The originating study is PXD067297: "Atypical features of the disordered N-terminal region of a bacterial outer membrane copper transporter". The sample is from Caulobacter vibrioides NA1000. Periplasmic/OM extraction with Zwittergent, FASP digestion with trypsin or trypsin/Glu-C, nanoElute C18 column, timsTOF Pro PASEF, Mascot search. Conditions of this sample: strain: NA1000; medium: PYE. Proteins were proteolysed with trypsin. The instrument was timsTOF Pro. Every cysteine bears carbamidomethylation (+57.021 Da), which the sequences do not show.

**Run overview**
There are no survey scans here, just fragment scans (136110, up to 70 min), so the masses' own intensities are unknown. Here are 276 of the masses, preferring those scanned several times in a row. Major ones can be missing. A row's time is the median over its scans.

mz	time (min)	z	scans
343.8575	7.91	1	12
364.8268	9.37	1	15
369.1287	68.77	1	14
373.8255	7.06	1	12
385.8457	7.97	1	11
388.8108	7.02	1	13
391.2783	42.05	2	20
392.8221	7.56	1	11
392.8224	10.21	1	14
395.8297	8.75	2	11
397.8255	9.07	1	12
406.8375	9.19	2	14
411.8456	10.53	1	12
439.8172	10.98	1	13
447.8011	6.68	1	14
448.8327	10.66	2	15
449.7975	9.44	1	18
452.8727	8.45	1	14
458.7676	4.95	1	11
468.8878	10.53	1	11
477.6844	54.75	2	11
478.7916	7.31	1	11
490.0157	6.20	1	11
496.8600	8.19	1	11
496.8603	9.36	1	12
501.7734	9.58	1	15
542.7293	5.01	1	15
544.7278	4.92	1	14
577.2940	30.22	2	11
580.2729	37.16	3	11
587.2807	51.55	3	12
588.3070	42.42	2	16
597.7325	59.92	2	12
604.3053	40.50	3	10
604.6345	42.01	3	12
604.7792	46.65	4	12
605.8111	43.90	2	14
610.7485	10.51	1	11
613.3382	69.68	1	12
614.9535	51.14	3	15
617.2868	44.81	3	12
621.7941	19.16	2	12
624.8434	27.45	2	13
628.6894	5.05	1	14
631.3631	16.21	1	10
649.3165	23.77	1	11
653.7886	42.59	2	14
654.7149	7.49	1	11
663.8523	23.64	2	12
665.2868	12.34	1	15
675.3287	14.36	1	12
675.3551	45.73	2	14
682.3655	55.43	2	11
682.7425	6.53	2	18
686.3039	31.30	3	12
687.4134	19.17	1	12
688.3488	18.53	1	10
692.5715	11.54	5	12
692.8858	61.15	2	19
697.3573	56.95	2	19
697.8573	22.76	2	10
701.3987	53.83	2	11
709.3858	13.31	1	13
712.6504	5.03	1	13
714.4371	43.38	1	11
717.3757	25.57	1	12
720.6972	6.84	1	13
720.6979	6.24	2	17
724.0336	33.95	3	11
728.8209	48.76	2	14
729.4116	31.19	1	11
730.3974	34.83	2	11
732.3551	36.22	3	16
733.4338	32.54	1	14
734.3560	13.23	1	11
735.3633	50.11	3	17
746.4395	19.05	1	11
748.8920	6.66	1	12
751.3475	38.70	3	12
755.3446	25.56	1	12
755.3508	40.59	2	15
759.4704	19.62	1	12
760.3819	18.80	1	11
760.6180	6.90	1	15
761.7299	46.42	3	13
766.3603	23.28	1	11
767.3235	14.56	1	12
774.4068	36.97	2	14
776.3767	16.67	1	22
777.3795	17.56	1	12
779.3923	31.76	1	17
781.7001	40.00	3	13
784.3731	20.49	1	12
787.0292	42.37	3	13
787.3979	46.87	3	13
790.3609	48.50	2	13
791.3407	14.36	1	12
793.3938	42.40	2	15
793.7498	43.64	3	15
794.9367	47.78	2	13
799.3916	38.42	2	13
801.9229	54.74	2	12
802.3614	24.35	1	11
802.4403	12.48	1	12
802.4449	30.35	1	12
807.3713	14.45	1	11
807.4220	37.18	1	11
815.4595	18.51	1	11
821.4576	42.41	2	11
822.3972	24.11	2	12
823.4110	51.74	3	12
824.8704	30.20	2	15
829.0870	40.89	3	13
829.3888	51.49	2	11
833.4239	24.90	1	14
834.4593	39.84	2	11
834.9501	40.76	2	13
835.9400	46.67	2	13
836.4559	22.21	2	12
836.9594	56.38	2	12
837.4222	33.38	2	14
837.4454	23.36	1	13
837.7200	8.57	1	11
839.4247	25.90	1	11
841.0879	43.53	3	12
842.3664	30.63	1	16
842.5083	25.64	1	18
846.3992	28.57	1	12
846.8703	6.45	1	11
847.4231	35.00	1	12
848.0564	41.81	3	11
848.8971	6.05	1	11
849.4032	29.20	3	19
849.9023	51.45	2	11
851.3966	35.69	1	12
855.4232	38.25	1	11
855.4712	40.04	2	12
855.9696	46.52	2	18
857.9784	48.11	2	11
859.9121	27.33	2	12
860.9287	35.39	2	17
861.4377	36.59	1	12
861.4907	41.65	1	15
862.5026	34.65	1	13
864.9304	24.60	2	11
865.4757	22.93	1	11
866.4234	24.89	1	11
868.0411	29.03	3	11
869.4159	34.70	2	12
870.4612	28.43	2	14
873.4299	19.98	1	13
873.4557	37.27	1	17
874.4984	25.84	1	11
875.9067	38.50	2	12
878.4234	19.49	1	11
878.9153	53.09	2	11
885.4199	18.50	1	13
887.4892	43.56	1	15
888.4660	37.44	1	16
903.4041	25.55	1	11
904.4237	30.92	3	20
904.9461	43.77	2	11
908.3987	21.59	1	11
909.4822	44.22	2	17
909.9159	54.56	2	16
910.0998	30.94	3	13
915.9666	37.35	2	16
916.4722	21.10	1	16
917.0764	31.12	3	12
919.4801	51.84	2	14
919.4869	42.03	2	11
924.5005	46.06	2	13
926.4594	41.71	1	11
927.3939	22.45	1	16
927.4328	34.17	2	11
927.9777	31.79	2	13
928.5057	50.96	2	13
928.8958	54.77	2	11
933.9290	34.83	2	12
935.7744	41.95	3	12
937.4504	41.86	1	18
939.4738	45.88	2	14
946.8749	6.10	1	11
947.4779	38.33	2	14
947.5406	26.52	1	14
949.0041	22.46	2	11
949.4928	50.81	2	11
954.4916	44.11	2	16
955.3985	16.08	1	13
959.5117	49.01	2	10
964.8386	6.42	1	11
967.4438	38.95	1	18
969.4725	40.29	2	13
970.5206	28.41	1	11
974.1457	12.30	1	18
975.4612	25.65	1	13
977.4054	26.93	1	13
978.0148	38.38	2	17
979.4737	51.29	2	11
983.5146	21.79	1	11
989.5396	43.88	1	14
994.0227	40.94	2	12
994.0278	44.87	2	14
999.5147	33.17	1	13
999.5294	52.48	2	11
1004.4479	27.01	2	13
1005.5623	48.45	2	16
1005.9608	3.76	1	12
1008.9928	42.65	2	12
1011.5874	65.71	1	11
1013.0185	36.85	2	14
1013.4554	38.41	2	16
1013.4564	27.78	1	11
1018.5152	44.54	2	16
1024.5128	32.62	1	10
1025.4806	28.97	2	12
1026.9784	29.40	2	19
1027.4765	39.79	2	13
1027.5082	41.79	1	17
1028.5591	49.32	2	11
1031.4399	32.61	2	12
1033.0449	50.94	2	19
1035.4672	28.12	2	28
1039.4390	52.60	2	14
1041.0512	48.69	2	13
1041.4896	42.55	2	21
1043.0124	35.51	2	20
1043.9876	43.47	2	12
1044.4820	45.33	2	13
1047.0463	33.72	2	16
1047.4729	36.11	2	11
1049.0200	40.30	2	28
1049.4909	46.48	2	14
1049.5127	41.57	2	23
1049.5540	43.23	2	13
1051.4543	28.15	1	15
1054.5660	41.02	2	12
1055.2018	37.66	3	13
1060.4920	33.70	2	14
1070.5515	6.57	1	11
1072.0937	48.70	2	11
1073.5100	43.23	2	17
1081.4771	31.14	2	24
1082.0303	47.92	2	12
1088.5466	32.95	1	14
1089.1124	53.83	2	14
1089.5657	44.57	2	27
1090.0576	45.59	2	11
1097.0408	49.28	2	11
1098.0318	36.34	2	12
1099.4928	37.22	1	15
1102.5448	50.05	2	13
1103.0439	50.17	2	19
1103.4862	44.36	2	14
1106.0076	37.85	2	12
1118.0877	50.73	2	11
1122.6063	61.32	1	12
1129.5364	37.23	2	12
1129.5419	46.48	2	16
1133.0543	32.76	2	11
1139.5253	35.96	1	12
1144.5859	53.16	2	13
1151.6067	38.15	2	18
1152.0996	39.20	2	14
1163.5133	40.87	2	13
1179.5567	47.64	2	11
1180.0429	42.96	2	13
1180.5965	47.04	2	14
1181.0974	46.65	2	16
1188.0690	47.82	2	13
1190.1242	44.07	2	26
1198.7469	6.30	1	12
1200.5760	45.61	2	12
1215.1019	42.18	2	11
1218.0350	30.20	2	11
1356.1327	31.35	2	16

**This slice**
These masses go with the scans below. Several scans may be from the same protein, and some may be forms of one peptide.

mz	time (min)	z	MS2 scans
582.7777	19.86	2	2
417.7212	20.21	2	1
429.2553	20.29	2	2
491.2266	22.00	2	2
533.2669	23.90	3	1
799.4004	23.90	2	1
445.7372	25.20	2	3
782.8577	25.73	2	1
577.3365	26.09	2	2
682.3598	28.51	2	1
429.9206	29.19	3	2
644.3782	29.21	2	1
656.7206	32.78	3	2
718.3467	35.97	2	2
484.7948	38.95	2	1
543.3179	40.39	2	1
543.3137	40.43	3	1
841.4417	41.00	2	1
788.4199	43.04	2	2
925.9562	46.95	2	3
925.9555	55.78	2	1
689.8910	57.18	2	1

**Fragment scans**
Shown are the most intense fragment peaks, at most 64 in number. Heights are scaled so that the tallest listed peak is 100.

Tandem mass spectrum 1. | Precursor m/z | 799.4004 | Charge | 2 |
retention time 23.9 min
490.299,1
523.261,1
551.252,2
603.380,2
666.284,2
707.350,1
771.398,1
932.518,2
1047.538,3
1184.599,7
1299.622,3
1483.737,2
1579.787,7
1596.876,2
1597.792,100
Sequence: GGALDHDGNGTILTTR
Assignment confidence: good, 90%
From: Porphyromonas-type peptidyl-arginine deiminase (CCNA_00211, A0A0H3C5E1)
Fragment annotation: 490.299 = y4, 603.380 = y5, 932.518 = y9, 1047.538 = y10, 1184.599 = y11, 1299.622 = y12, 1483.737 = y14, 551.252 = b6, 666.284 = b7, 523.261 = a6, 1597.792 = prec

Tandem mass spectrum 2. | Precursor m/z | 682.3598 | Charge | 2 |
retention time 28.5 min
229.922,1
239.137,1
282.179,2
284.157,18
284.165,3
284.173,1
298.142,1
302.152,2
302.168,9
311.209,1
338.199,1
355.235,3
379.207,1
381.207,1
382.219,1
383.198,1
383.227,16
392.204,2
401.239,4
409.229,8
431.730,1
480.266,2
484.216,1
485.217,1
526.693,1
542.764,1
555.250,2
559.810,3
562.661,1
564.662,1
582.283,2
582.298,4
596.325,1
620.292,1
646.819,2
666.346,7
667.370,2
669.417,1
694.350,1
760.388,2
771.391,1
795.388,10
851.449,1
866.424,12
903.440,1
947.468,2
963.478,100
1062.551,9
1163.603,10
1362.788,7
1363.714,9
Sequence: TVTVPAEWAPHR
Assignment confidence: firm, 99%
From: Porphyromonas-type peptidyl-arginine deiminase (CCNA_00211, A0A0H3C5E1)
Fragment annotation: 409.229 = y3, 480.266 = y4, 666.346 = y5, 795.388 = y6, 866.424 = y7, 963.478 = y8, 1062.551 = y9, 1163.603 = y10, 582.298 = y10++, 302.168 = b3, 401.239 = b4, 392.204 = y3-NH3, 284.157 = b3-H2O, 383.227 = b4-H2O, 1363.714 = prec, 298.142 = int PAE, 484.216 = int PAEW

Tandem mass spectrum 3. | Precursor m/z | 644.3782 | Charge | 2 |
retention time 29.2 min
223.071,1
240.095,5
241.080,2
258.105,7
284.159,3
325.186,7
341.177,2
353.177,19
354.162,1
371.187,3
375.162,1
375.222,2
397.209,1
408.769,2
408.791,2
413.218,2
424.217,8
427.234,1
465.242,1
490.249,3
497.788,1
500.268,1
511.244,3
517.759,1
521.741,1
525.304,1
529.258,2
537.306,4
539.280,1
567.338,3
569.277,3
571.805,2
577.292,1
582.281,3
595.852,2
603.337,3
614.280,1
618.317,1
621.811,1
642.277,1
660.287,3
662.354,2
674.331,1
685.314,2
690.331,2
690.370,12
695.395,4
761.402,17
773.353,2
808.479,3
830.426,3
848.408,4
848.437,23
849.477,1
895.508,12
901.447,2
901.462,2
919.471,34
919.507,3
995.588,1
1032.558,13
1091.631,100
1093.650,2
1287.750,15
Sequence: PVPVSLQHLAAR
Assignment confidence: firm, 99%
From: Division plane positioning ATPase MipZ (mipZ, A0A0H3CA70)
Fragment annotation: 567.338 = y5, 695.395 = y6, 808.479 = y7, 895.508 = y8, 497.788 = y9++, 1091.631 = y10, 595.852 = y11++, 537.306 = y10-H2O++, 1287.750 = prec, 284.159 = int PVS, 525.304 = int PVSLQ

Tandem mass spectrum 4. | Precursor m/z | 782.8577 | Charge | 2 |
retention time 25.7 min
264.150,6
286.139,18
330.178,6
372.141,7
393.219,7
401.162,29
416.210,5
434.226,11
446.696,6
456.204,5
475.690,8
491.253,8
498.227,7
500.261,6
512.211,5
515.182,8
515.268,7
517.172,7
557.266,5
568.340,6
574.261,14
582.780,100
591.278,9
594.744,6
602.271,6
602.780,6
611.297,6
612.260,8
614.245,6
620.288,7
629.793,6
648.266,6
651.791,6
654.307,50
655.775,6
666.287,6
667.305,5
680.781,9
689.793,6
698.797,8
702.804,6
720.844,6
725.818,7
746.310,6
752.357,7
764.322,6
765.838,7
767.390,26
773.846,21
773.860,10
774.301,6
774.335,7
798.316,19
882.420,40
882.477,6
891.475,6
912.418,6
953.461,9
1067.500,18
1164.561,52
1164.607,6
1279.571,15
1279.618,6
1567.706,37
Sequence: GLDDPNADIYGDTAK
Assignment confidence: firm, 99%
From: Porphyromonas-type peptidyl-arginine deiminase (CCNA_00211, A0A0H3C5E1)
Fragment annotation: 434.226 = y4, 491.253 = y5, 654.307 = y6, 767.390 = y7, 882.420 = y8, 953.461 = y9, 1067.500 = y10, 1164.561 = y11, 582.780 = y11++, 1279.571 = y12, 286.139 = b3, 401.162 = b4, 498.227 = b5, 612.260 = b6, 798.316 = b8, 416.210 = y4-H2O, 574.261 = y11-NH3++, 773.860 = prec-H2O++, 774.335 = prec-NH3++

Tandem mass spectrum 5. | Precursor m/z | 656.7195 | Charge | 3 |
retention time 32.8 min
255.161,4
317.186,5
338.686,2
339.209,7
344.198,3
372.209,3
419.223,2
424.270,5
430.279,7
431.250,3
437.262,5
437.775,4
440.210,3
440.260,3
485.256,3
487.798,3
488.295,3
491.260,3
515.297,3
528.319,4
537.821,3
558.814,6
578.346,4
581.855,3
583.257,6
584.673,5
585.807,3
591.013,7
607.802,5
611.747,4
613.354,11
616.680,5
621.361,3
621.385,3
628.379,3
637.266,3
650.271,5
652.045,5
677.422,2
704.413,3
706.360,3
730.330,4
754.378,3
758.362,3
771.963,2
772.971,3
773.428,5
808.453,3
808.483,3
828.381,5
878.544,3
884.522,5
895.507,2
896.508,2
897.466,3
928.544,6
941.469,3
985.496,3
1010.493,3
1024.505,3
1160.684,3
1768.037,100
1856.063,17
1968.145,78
Sequence: LSPQVRPVPVSLQHLAAR
Assignment confidence: tentative, 55%
From: Division plane positioning ATPase MipZ (mipZ, A0A0H3CA70), if the peptide is right
Fragment annotation: 430.279 = y4, 808.483 = y7, 895.507 = y8, 771.963 = y14++, 1768.037 = y16, 884.522 = y16++, 487.798 = b9++, 1160.684 = b11, 528.319 = b10-H2O++, 628.379 = b12-H2O++, 1968.145 = prec, 578.346 = int PQVRP, 896.508 = y8 M+1

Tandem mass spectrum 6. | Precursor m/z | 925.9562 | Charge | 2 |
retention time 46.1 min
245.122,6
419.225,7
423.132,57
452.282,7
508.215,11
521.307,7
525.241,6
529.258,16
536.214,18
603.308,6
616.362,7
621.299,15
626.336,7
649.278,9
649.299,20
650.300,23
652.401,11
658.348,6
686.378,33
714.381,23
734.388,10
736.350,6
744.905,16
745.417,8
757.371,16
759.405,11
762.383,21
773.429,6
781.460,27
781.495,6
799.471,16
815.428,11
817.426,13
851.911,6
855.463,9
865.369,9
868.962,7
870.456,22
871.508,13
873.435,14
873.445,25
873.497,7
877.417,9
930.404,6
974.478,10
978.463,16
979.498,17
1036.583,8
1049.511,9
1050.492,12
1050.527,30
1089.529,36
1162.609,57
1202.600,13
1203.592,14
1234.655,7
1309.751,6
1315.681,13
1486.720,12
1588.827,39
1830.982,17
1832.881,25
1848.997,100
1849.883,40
Sequence: CDFILIDTPGGDSAITR
Assignment confidence: fair, 80%
From: Division plane positioning ATPase MipZ (mipZ, A0A0H3CA70), if the peptide is right
Fragment annotation: 873.445 = y9, 974.478 = y10, 1089.529 = y11, 1202.600 = y12, 1315.681 = y13, 658.348 = y13++, 423.132 = b3, 536.214 = b4, 649.299 = b5, 762.383 = b6, 877.417 = b7, 978.463 = b8, 734.388 = a6

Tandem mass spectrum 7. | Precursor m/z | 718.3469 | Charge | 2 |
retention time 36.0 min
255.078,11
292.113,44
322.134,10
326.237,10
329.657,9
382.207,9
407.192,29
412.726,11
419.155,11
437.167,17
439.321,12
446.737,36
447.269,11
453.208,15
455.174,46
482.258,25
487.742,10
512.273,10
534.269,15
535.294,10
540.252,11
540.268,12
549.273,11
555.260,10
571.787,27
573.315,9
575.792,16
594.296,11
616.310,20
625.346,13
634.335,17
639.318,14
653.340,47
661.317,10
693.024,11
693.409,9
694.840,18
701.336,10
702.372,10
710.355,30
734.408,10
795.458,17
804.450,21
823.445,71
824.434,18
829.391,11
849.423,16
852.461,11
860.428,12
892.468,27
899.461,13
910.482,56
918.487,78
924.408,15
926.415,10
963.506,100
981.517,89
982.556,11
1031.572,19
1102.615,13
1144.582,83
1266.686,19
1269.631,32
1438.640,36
Sequence: ALMHSLGLSAYSGE
Assignment confidence: firm, 99%
From: Division plane positioning ATPase MipZ (mipZ, A0A0H3CA70)
Fragment annotation: 292.113 = y3, 455.174 = y4, 540.252 = b5, 653.340 = b6, 710.355 = b7, 823.445 = b8, 910.482 = b9, 981.517 = b10, 1144.582 = b11, 616.310 = b12++, 437.167 = y4-H2O, 892.468 = b9-H2O, 446.737 = b9-H2O++, 963.506 = b10-H2O, 482.258 = b10-H2O++, 625.346 = a6

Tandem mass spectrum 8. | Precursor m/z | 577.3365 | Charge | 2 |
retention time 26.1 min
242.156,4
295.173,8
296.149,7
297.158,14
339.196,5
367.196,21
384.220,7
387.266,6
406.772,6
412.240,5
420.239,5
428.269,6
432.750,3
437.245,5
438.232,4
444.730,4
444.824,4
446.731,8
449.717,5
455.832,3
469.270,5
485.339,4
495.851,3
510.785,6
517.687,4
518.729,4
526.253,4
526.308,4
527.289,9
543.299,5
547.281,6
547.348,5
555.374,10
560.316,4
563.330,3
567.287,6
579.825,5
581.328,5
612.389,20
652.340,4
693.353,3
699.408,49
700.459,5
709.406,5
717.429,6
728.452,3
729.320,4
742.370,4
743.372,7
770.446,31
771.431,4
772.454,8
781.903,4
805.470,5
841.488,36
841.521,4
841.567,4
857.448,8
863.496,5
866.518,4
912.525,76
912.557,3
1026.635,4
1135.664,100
Sequence: QIAAASGAPLVR
Assignment confidence: firm, 99%
From: Porphyromonas-type peptidyl-arginine deiminase (CCNA_00211, A0A0H3C5E1)
Fragment annotation: 387.266 = y3, 612.389 = y6, 699.408 = y7, 770.446 = y8, 841.488 = y9, 912.525 = y10, 384.220 = b4, 412.240 = y9-H2O++, 295.173 = b3-H2O, 367.196 = b4-NH3, 437.245 = b5-H2O, 438.232 = b5-NH3, 652.340 = b8-H2O

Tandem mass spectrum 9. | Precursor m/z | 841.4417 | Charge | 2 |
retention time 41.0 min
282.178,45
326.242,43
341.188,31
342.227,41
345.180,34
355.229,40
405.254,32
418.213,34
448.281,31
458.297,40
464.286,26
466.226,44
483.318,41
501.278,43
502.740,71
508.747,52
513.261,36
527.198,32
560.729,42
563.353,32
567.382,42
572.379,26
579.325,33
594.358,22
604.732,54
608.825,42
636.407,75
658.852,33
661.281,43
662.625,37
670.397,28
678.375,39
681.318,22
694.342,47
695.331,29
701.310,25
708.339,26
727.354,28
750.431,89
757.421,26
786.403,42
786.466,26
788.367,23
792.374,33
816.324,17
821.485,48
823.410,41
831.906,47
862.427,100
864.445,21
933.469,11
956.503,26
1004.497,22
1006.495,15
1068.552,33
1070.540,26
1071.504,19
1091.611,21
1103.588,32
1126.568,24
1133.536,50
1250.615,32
Sequence: DGPVPLVAAPAPCVYR
Assignment confidence: good, 90%
From: Transcriptional regulator CztR (cztR, A0A0H3CDL3)
Fragment annotation: 694.342 = y5, 862.427 = y7, 933.469 = y8, 1004.497 = y9, 1103.588 = y10, 608.825 = y11++, 466.226 = b5, 579.325 = b6, 678.375 = b7

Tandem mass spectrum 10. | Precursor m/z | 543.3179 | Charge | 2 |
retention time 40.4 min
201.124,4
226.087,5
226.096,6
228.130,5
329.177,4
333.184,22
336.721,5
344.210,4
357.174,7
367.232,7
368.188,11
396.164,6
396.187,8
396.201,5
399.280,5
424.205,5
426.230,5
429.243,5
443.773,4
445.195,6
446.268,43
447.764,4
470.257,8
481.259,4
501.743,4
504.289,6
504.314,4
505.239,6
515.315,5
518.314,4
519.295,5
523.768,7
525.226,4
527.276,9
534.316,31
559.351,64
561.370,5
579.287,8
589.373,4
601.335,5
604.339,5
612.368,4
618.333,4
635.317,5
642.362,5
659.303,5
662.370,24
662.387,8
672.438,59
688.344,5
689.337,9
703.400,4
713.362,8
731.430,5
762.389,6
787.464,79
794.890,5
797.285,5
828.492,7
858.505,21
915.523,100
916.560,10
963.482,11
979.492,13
Sequence: GLGADLLIGTR
Assignment confidence: firm, 99%
From: Protein CicA (cicA, B8GX15)
Fragment annotation: 333.184 = y3, 446.268 = y4, 559.351 = y5, 672.438 = y6, 336.721 = y6++, 787.464 = y7, 858.505 = y8, 915.523 = y9, 228.130 = b3, 527.276 = b6, 429.243 = y4-NH3, 396.187 = b5-H2O, 534.316 = prec-H2O++, 357.174 = int LGAD

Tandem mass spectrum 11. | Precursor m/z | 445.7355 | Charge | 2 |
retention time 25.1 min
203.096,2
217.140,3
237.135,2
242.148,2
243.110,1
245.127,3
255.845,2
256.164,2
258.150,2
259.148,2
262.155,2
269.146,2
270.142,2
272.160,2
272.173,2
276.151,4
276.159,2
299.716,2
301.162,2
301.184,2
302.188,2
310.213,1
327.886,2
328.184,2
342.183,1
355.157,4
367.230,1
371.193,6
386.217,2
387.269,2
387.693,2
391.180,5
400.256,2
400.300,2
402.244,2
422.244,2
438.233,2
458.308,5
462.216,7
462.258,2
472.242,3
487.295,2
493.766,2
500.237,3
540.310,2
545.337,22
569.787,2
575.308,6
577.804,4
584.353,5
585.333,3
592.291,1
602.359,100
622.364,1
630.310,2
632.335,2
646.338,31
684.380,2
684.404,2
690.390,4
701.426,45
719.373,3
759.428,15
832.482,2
Sequence: MLAIADEK
Assignment confidence: firm, 99%
From: Protein CicA (cicA, B8GX15)
Fragment annotation: 276.159 = y2, 391.180 = y3, 462.216 = y4, 575.308 = y5, 646.338 = y6, 759.428 = y7, 245.127 = b2, 258.150 = y2-H2O, 217.140 = a2, 256.164 = int AIA, 371.193 = int AIAD

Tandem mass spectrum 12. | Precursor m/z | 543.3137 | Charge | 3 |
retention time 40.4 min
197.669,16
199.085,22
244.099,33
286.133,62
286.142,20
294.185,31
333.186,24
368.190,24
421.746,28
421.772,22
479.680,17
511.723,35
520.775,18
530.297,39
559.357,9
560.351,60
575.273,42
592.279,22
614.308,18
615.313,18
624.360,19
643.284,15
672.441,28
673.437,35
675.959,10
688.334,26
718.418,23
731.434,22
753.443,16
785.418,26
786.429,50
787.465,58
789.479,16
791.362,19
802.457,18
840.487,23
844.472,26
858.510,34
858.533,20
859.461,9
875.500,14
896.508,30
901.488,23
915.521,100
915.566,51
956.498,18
Relative to scan 10, the neutral mass is about 542.30 Da heavier. The peaks in common include that scan's y3, y5, y6, y7, y8 and y9.
Sequence: APFARGLGADLLIGTR
Assignment confidence: good, 90%
From: Protein CicA (cicA, B8GX15)
Fragment annotation: 333.186 = y3, 559.357 = y5, 672.441 = y6, 787.465 = y7, 858.510 = y8, 915.521 = y9, 956.498 = b10, 840.487 = y8-H2O, 718.418 = b15-H2O++

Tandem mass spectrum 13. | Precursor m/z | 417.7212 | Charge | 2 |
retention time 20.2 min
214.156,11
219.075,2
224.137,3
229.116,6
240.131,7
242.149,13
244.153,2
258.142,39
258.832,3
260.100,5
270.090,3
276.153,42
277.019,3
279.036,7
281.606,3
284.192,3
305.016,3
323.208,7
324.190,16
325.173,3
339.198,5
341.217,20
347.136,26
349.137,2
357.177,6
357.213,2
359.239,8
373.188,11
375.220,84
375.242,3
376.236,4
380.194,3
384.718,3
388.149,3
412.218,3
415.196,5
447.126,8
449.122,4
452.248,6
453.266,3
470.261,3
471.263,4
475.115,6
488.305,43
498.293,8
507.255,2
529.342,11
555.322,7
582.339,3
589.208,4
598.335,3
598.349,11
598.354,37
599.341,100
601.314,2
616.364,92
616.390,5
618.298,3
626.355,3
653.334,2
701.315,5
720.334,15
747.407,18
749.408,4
Sequence: SMQIVEK
Assignment confidence: firm, 99%
From: Trigger factor (tig, A0A290MI45)
Fragment annotation: 276.153 = y2, 375.220 = y3, 488.305 = y4, 616.364 = y5, 747.407 = y6, 219.075 = b2, 347.136 = b3, 258.142 = y2-H2O, 357.213 = y3-H2O, 598.354 = y5-H2O, 599.341 = y5-NH3, 214.156 = int QI-CO, 229.116 = int VE, 242.149 = int QI, 341.217 = int QIV, 373.188 = int MQI, 470.261 = int QIVE

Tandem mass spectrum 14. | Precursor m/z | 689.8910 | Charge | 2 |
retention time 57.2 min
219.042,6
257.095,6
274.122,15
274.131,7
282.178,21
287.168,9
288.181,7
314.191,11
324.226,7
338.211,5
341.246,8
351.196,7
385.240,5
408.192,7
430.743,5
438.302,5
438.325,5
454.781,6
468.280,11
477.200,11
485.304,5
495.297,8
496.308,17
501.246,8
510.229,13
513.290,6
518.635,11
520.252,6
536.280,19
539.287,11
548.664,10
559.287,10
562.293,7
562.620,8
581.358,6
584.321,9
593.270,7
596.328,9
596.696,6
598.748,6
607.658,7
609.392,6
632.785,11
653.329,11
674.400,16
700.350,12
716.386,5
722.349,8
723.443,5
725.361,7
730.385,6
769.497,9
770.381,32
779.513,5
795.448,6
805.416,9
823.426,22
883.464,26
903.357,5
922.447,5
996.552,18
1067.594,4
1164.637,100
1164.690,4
Sequence: LTPALIAYVFDR
Assignment confidence: firm, 99%
From: Protein CicA (cicA, B8GX15)
Fragment annotation: 536.280 = y4, 770.381 = y6, 883.464 = y7, 996.552 = y8, 1067.594 = y9, 1164.637 = y10, 496.308 = b5, 609.392 = b6, 282.178 = int PAL

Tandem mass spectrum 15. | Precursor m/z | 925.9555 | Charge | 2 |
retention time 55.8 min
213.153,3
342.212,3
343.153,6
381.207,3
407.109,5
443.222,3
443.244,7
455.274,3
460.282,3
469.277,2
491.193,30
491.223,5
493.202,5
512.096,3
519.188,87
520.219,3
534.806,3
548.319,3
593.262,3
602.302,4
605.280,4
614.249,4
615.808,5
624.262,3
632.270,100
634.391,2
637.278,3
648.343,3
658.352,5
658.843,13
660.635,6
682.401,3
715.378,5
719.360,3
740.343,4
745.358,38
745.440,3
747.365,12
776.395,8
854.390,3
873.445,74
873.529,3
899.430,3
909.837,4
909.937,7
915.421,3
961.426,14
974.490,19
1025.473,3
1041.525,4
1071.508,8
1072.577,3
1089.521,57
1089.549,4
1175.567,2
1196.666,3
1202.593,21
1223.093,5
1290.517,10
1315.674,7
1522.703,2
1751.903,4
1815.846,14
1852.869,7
Sequence: CDFILIDTPGGDSAITR
Assignment confidence: firm, 99%
From: Division plane positioning ATPase MipZ (mipZ, A0A0H3CA70)
Fragment annotation: 460.282 = y4, 719.360 = y7, 776.395 = y8, 873.445 = y9, 974.490 = y10, 1089.521 = y11, 1202.593 = y12, 1315.674 = y13, 658.352 = y13++, 1071.508 = y11-H2O

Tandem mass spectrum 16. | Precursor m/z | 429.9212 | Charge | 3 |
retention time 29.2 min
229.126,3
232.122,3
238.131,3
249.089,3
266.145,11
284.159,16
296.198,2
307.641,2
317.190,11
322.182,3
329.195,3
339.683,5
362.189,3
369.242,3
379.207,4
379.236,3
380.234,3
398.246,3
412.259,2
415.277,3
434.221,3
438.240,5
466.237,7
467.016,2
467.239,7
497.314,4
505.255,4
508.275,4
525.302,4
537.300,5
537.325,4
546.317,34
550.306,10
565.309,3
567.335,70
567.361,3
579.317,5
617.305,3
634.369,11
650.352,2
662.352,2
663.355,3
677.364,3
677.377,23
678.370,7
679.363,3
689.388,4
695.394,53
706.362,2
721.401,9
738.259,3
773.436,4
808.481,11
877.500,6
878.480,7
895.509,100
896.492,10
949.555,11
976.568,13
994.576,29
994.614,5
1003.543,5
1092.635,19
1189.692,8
Same neutral mass as scan 3, in a different charge state and at about the same time. Shared peaks include scan 3's y5, y6, y7 and y8.
Sequence: PVPVSLQHLAAR
Assignment confidence: firm, 99%
From: Division plane positioning ATPase MipZ (mipZ, A0A0H3CA70)
Fragment annotation: 317.190 = y3, 567.335 = y5, 695.394 = y6, 808.481 = y7, 895.509 = y8, 994.576 = y9, 546.317 = y10++, 229.126 = y2-NH3, 550.306 = y5-NH3, 678.370 = y6-NH3, 339.683 = y6-NH3++, 877.500 = y8-H2O, 878.480 = y8-NH3, 976.568 = y9-H2O, 284.159 = int PVS, 296.198 = int VPV, 379.207 = int LQH, 466.237 = int SLQH, 525.302 = int PVSLQ

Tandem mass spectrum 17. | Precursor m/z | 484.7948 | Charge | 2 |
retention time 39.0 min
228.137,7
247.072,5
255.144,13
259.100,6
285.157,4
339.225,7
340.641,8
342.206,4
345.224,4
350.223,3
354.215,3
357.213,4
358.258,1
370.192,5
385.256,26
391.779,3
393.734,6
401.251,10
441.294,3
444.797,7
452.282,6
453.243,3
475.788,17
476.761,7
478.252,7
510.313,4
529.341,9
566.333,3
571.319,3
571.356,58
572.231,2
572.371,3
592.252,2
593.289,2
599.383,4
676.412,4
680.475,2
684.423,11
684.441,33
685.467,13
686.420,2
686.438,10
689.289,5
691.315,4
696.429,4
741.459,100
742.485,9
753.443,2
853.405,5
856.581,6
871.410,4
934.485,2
Sequence: GGLGLSVLPR
Assignment confidence: good, 90%
From: Transcriptional regulator CztR (cztR, A0A0H3CDL3)
Fragment annotation: 385.256 = y3, 571.356 = y5, 684.441 = y6, 741.459 = y7, 228.137 = b3, 285.157 = b4, 255.144 = y2-NH3, 566.333 = b7-H2O, 475.788 = prec-H2O++, 357.213 = int GLSV

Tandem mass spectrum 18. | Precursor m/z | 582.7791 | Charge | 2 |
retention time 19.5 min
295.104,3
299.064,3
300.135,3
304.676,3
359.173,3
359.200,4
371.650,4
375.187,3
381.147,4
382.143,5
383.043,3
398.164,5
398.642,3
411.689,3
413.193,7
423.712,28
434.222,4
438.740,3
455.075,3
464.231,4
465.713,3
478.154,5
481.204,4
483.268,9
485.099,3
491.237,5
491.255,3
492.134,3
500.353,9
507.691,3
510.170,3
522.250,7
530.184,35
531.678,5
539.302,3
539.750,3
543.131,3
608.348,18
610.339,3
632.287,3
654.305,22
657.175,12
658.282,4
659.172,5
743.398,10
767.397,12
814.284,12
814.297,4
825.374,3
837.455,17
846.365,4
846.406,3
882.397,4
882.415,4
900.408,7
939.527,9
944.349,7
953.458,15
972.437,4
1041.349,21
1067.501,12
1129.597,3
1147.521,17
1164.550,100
Against scan 4, this peptide measures about 400.16 Da lighter. Shared peaks include that scan's y4, y5, y6, y7, y8, y9 and y10. Moved by the same mass: that scan's b8 to 398.164 (b4 here).
Sequence: PNADIYGDTAK
Assignment confidence: firm, 99%
From: Porphyromonas-type peptidyl-arginine deiminase (CCNA_00211, A0A0H3C5E1)
Fragment annotation: 434.222 = y4, 491.255 = y5, 654.305 = y6, 767.397 = y7, 882.415 = y8, 953.458 = y9, 1067.501 = y10, 398.164 = b4, 846.365 = b8, 381.147 = b4-NH3, 1164.550 = prec

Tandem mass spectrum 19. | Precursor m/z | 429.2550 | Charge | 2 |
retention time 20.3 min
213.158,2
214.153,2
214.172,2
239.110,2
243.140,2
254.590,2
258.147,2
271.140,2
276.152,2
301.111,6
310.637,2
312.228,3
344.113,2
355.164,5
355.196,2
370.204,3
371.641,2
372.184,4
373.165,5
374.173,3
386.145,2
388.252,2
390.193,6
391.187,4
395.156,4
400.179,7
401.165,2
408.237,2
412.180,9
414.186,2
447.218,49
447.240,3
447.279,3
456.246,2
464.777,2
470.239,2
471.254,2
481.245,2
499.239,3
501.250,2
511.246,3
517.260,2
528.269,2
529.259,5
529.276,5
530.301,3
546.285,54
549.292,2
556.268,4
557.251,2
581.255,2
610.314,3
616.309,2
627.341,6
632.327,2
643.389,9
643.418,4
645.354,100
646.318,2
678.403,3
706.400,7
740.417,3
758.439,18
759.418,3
Sequence: VIVVGNEK
Assignment confidence: firm, 99%
From: Division plane positioning ATPase MipZ (mipZ, A0A0H3CA70)
Fragment annotation: 276.152 = y2, 390.193 = y3, 447.218 = y4, 546.285 = y5, 645.354 = y6, 758.439 = y7, 213.158 = b2, 312.228 = b3, 258.147 = y2-H2O, 372.184 = y3-H2O, 373.165 = y3-NH3, 528.269 = y5-H2O, 529.259 = y5-NH3, 627.341 = y6-H2O, 740.417 = y7-H2O, 271.140 = int VGN, 301.111 = int GNE, 370.204 = int VVGN, 400.179 = int VGNE

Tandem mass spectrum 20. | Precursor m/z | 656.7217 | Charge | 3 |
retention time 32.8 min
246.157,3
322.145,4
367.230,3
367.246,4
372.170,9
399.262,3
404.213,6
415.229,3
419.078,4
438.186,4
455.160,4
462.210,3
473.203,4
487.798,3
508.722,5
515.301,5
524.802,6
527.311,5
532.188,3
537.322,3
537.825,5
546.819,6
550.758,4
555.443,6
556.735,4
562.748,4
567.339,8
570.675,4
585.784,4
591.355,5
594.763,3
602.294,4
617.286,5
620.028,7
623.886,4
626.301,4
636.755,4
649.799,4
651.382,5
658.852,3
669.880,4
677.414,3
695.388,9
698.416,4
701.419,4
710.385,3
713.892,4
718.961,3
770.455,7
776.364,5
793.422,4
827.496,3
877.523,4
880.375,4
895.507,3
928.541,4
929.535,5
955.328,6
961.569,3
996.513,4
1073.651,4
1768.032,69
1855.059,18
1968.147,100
Against scan 3, the neutral mass is about 680.40 Da heavier. Recurring here: scan 3's y5, y6 and y8.
Sequence: LSPQVRPVPVSLQHLAAR
Assignment confidence: fair, 70%
From: Division plane positioning ATPase MipZ (mipZ, A0A0H3CA70), if the peptide is right
Fragment annotation: 246.157 = y2, 567.339 = y5, 695.388 = y6, 895.507 = y8, 1768.032 = y16, 1855.059 = y17, 877.523 = b8, 487.798 = b9++, 1073.651 = b10, 537.322 = b10++, 701.419 = b13++, 827.496 = y15-NH3++, 1968.147 = prec

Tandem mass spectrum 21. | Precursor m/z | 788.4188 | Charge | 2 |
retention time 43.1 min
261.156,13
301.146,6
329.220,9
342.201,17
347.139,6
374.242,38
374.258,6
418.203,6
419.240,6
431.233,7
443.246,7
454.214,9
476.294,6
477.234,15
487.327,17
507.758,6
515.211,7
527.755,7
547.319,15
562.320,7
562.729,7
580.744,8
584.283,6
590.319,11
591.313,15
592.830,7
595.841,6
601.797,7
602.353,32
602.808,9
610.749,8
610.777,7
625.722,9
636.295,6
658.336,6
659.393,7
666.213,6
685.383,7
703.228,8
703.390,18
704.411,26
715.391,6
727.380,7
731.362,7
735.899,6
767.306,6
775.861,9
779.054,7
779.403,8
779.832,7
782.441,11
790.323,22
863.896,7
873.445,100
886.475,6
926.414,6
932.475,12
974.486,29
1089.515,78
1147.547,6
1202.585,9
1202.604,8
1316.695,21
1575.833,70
Against scan 15, the neutral mass is about 275.07 Da lighter. Shared peaks include that scan's y9, y10, y11 and y12.
Sequence: FILIDTPGGDSAITR
Assignment confidence: good, 90%
From: Division plane positioning ATPase MipZ (mipZ, A0A0H3CA70)
Fragment annotation: 547.319 = y5, 873.445 = y9, 974.486 = y10, 1089.515 = y11, 1202.604 = y12, 601.797 = y12++, 658.336 = y13++, 261.156 = b2, 374.242 = b3, 487.327 = b4, 602.353 = b5, 703.390 = b6, 685.383 = b6-H2O, 782.441 = b7-H2O, 779.403 = prec-H2O++, 1575.833 = prec, 342.201 = int LID, 443.246 = int LIDT

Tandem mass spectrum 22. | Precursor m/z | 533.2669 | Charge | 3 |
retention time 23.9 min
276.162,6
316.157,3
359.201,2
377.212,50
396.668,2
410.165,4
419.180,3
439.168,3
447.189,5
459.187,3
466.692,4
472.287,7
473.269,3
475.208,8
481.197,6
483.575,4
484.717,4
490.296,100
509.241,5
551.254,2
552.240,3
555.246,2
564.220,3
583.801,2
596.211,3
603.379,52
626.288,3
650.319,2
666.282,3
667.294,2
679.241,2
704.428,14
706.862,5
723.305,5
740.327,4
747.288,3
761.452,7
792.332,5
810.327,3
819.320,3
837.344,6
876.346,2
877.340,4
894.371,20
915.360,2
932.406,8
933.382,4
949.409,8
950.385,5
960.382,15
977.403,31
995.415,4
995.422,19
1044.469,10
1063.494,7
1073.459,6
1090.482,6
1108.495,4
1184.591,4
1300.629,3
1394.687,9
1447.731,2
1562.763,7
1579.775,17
Same neutral mass as scan 1, at another charge and at about the same time. Recurring here: that scan's b6, b7, y4, y5 and y11.
Sequence: GGALDHDGNGTILTTR
Assignment confidence: firm, 99%
From: Porphyromonas-type peptidyl-arginine deiminase (CCNA_00211, A0A0H3C5E1)
Fragment annotation: 276.162 = y2, 377.212 = y3, 490.296 = y4, 603.379 = y5, 704.428 = y6, 761.452 = y7, 1184.591 = y11, 650.319 = y12++, 706.862 = y13++, 551.254 = b6, 666.282 = b7, 723.305 = b8, 837.344 = b9, 419.180 = b9++, 894.371 = b10, 995.415 = b11, 1108.495 = b12, 359.201 = y3-H2O, 472.287 = y4-H2O, 473.269 = y4-NH3, 583.801 = y11-H2O++, 1394.687 = y13-H2O, 410.165 = b9-H2O++, 876.346 = b10-H2O, 877.340 = b10-NH3, 439.168 = b10-NH3++, 977.403 = b11-H2O, 1090.482 = b12-H2O

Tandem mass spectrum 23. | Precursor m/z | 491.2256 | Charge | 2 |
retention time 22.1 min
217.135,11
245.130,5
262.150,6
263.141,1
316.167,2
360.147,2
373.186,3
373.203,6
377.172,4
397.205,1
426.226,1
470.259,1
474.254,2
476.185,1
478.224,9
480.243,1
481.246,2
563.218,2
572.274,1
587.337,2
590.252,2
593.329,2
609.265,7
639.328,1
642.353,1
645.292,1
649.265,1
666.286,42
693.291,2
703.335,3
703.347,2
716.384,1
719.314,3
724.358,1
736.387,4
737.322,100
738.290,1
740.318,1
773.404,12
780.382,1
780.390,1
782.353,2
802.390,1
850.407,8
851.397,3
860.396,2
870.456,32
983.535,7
Sequence: MLAGMTDSR
Assignment confidence: firm, 99%
From: Porphyromonas-type peptidyl-arginine deiminase (CCNA_00211, A0A0H3C5E1)
Fragment annotation: 262.150 = y2, 377.172 = y3, 478.224 = y4, 609.265 = y5, 666.286 = y6, 737.322 = y7, 850.407 = y8, 245.130 = b2, 316.167 = b3, 373.186 = b4, 360.147 = y3-NH3, 649.265 = y6-NH3, 719.314 = y7-H2O, 217.135 = a2

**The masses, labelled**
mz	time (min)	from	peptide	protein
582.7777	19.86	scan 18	PNADIYGDTAK	Porphyromonas-type peptidyl-arginine deiminase (A0A0H3C5E1)
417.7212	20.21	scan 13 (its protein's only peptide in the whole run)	SMQIVEK	tig (rests on one peptide)
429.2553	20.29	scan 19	VIVVGNEK	mipZ
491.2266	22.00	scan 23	MLAGMTDSR	Porphyromonas-type peptidyl-arginine deiminase (A0A0H3C5E1)
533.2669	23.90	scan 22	GGALDHDGNGTILTTR	Porphyromonas-type peptidyl-arginine deiminase (A0A0H3C5E1)
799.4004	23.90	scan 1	GGALDHDGNGTILTTR	Porphyromonas-type peptidyl-arginine deiminase (A0A0H3C5E1)
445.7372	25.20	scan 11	MLAIADEK	cicA
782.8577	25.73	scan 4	GLDDPNADIYGDTAK	Porphyromonas-type peptidyl-arginine deiminase (A0A0H3C5E1)
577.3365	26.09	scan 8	QIAAASGAPLVR	Porphyromonas-type peptidyl-arginine deiminase (A0A0H3C5E1)
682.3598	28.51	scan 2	TVTVPAEWAPHR	Porphyromonas-type peptidyl-arginine deiminase (A0A0H3C5E1)
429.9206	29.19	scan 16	PVPVSLQHLAAR	mipZ
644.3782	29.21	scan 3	PVPVSLQHLAAR	mipZ
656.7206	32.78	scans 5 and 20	LSPQVRPVPVSLQHLAAR (uncertain)	mipZ, if the peptide is right
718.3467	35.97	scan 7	ALMHSLGLSAYSGE	mipZ
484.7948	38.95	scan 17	GGLGLSVLPR	cztR
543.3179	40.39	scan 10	GLGADLLIGTR	cicA
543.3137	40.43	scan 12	APFARGLGADLLIGTR	cicA
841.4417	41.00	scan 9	DGPVPLVAAPAPCVYR	cztR
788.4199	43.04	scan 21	FILIDTPGGDSAITR	mipZ
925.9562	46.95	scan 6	CDFILIDTPGGDSAITR (uncertain)	mipZ, if the peptide is right
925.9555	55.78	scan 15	CDFILIDTPGGDSAITR	mipZ
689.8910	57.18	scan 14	LTPALIAYVFDR	cicA

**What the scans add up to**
- Scans 1, 2, 4, 8, 18, 22 and 23: 6 peptides of Porphyromonas-type peptidyl-arginine deiminase (CCNA_00211, A0A0H3C5E1). These scans cover residues 2-13, 125-136, 143-158 and 223-246 of its 335 residues.
- Scans 3, 7, 15, 16, 19 and 21: 5 peptides of Division plane positioning ATPase MipZ (mipZ, A0A0H3CA70). These scans cover residues 6-13, 104-120, 243-254 and 259-272 of its 278 residues. Scans 5, 6 and 20 may belong here too.
- Scans 9 and 17: 2 peptides of Transcriptional regulator CztR (cztR, A0A0H3CDL3). These scans cover residues 181-196 and 228-237 of its 301 residues.
- Scans 10, 11, 12 and 14: 4 peptides of Protein CicA (cicA, B8GX15). These scans cover residues 61-72, 140-155 and 205-212 of its 222 residues.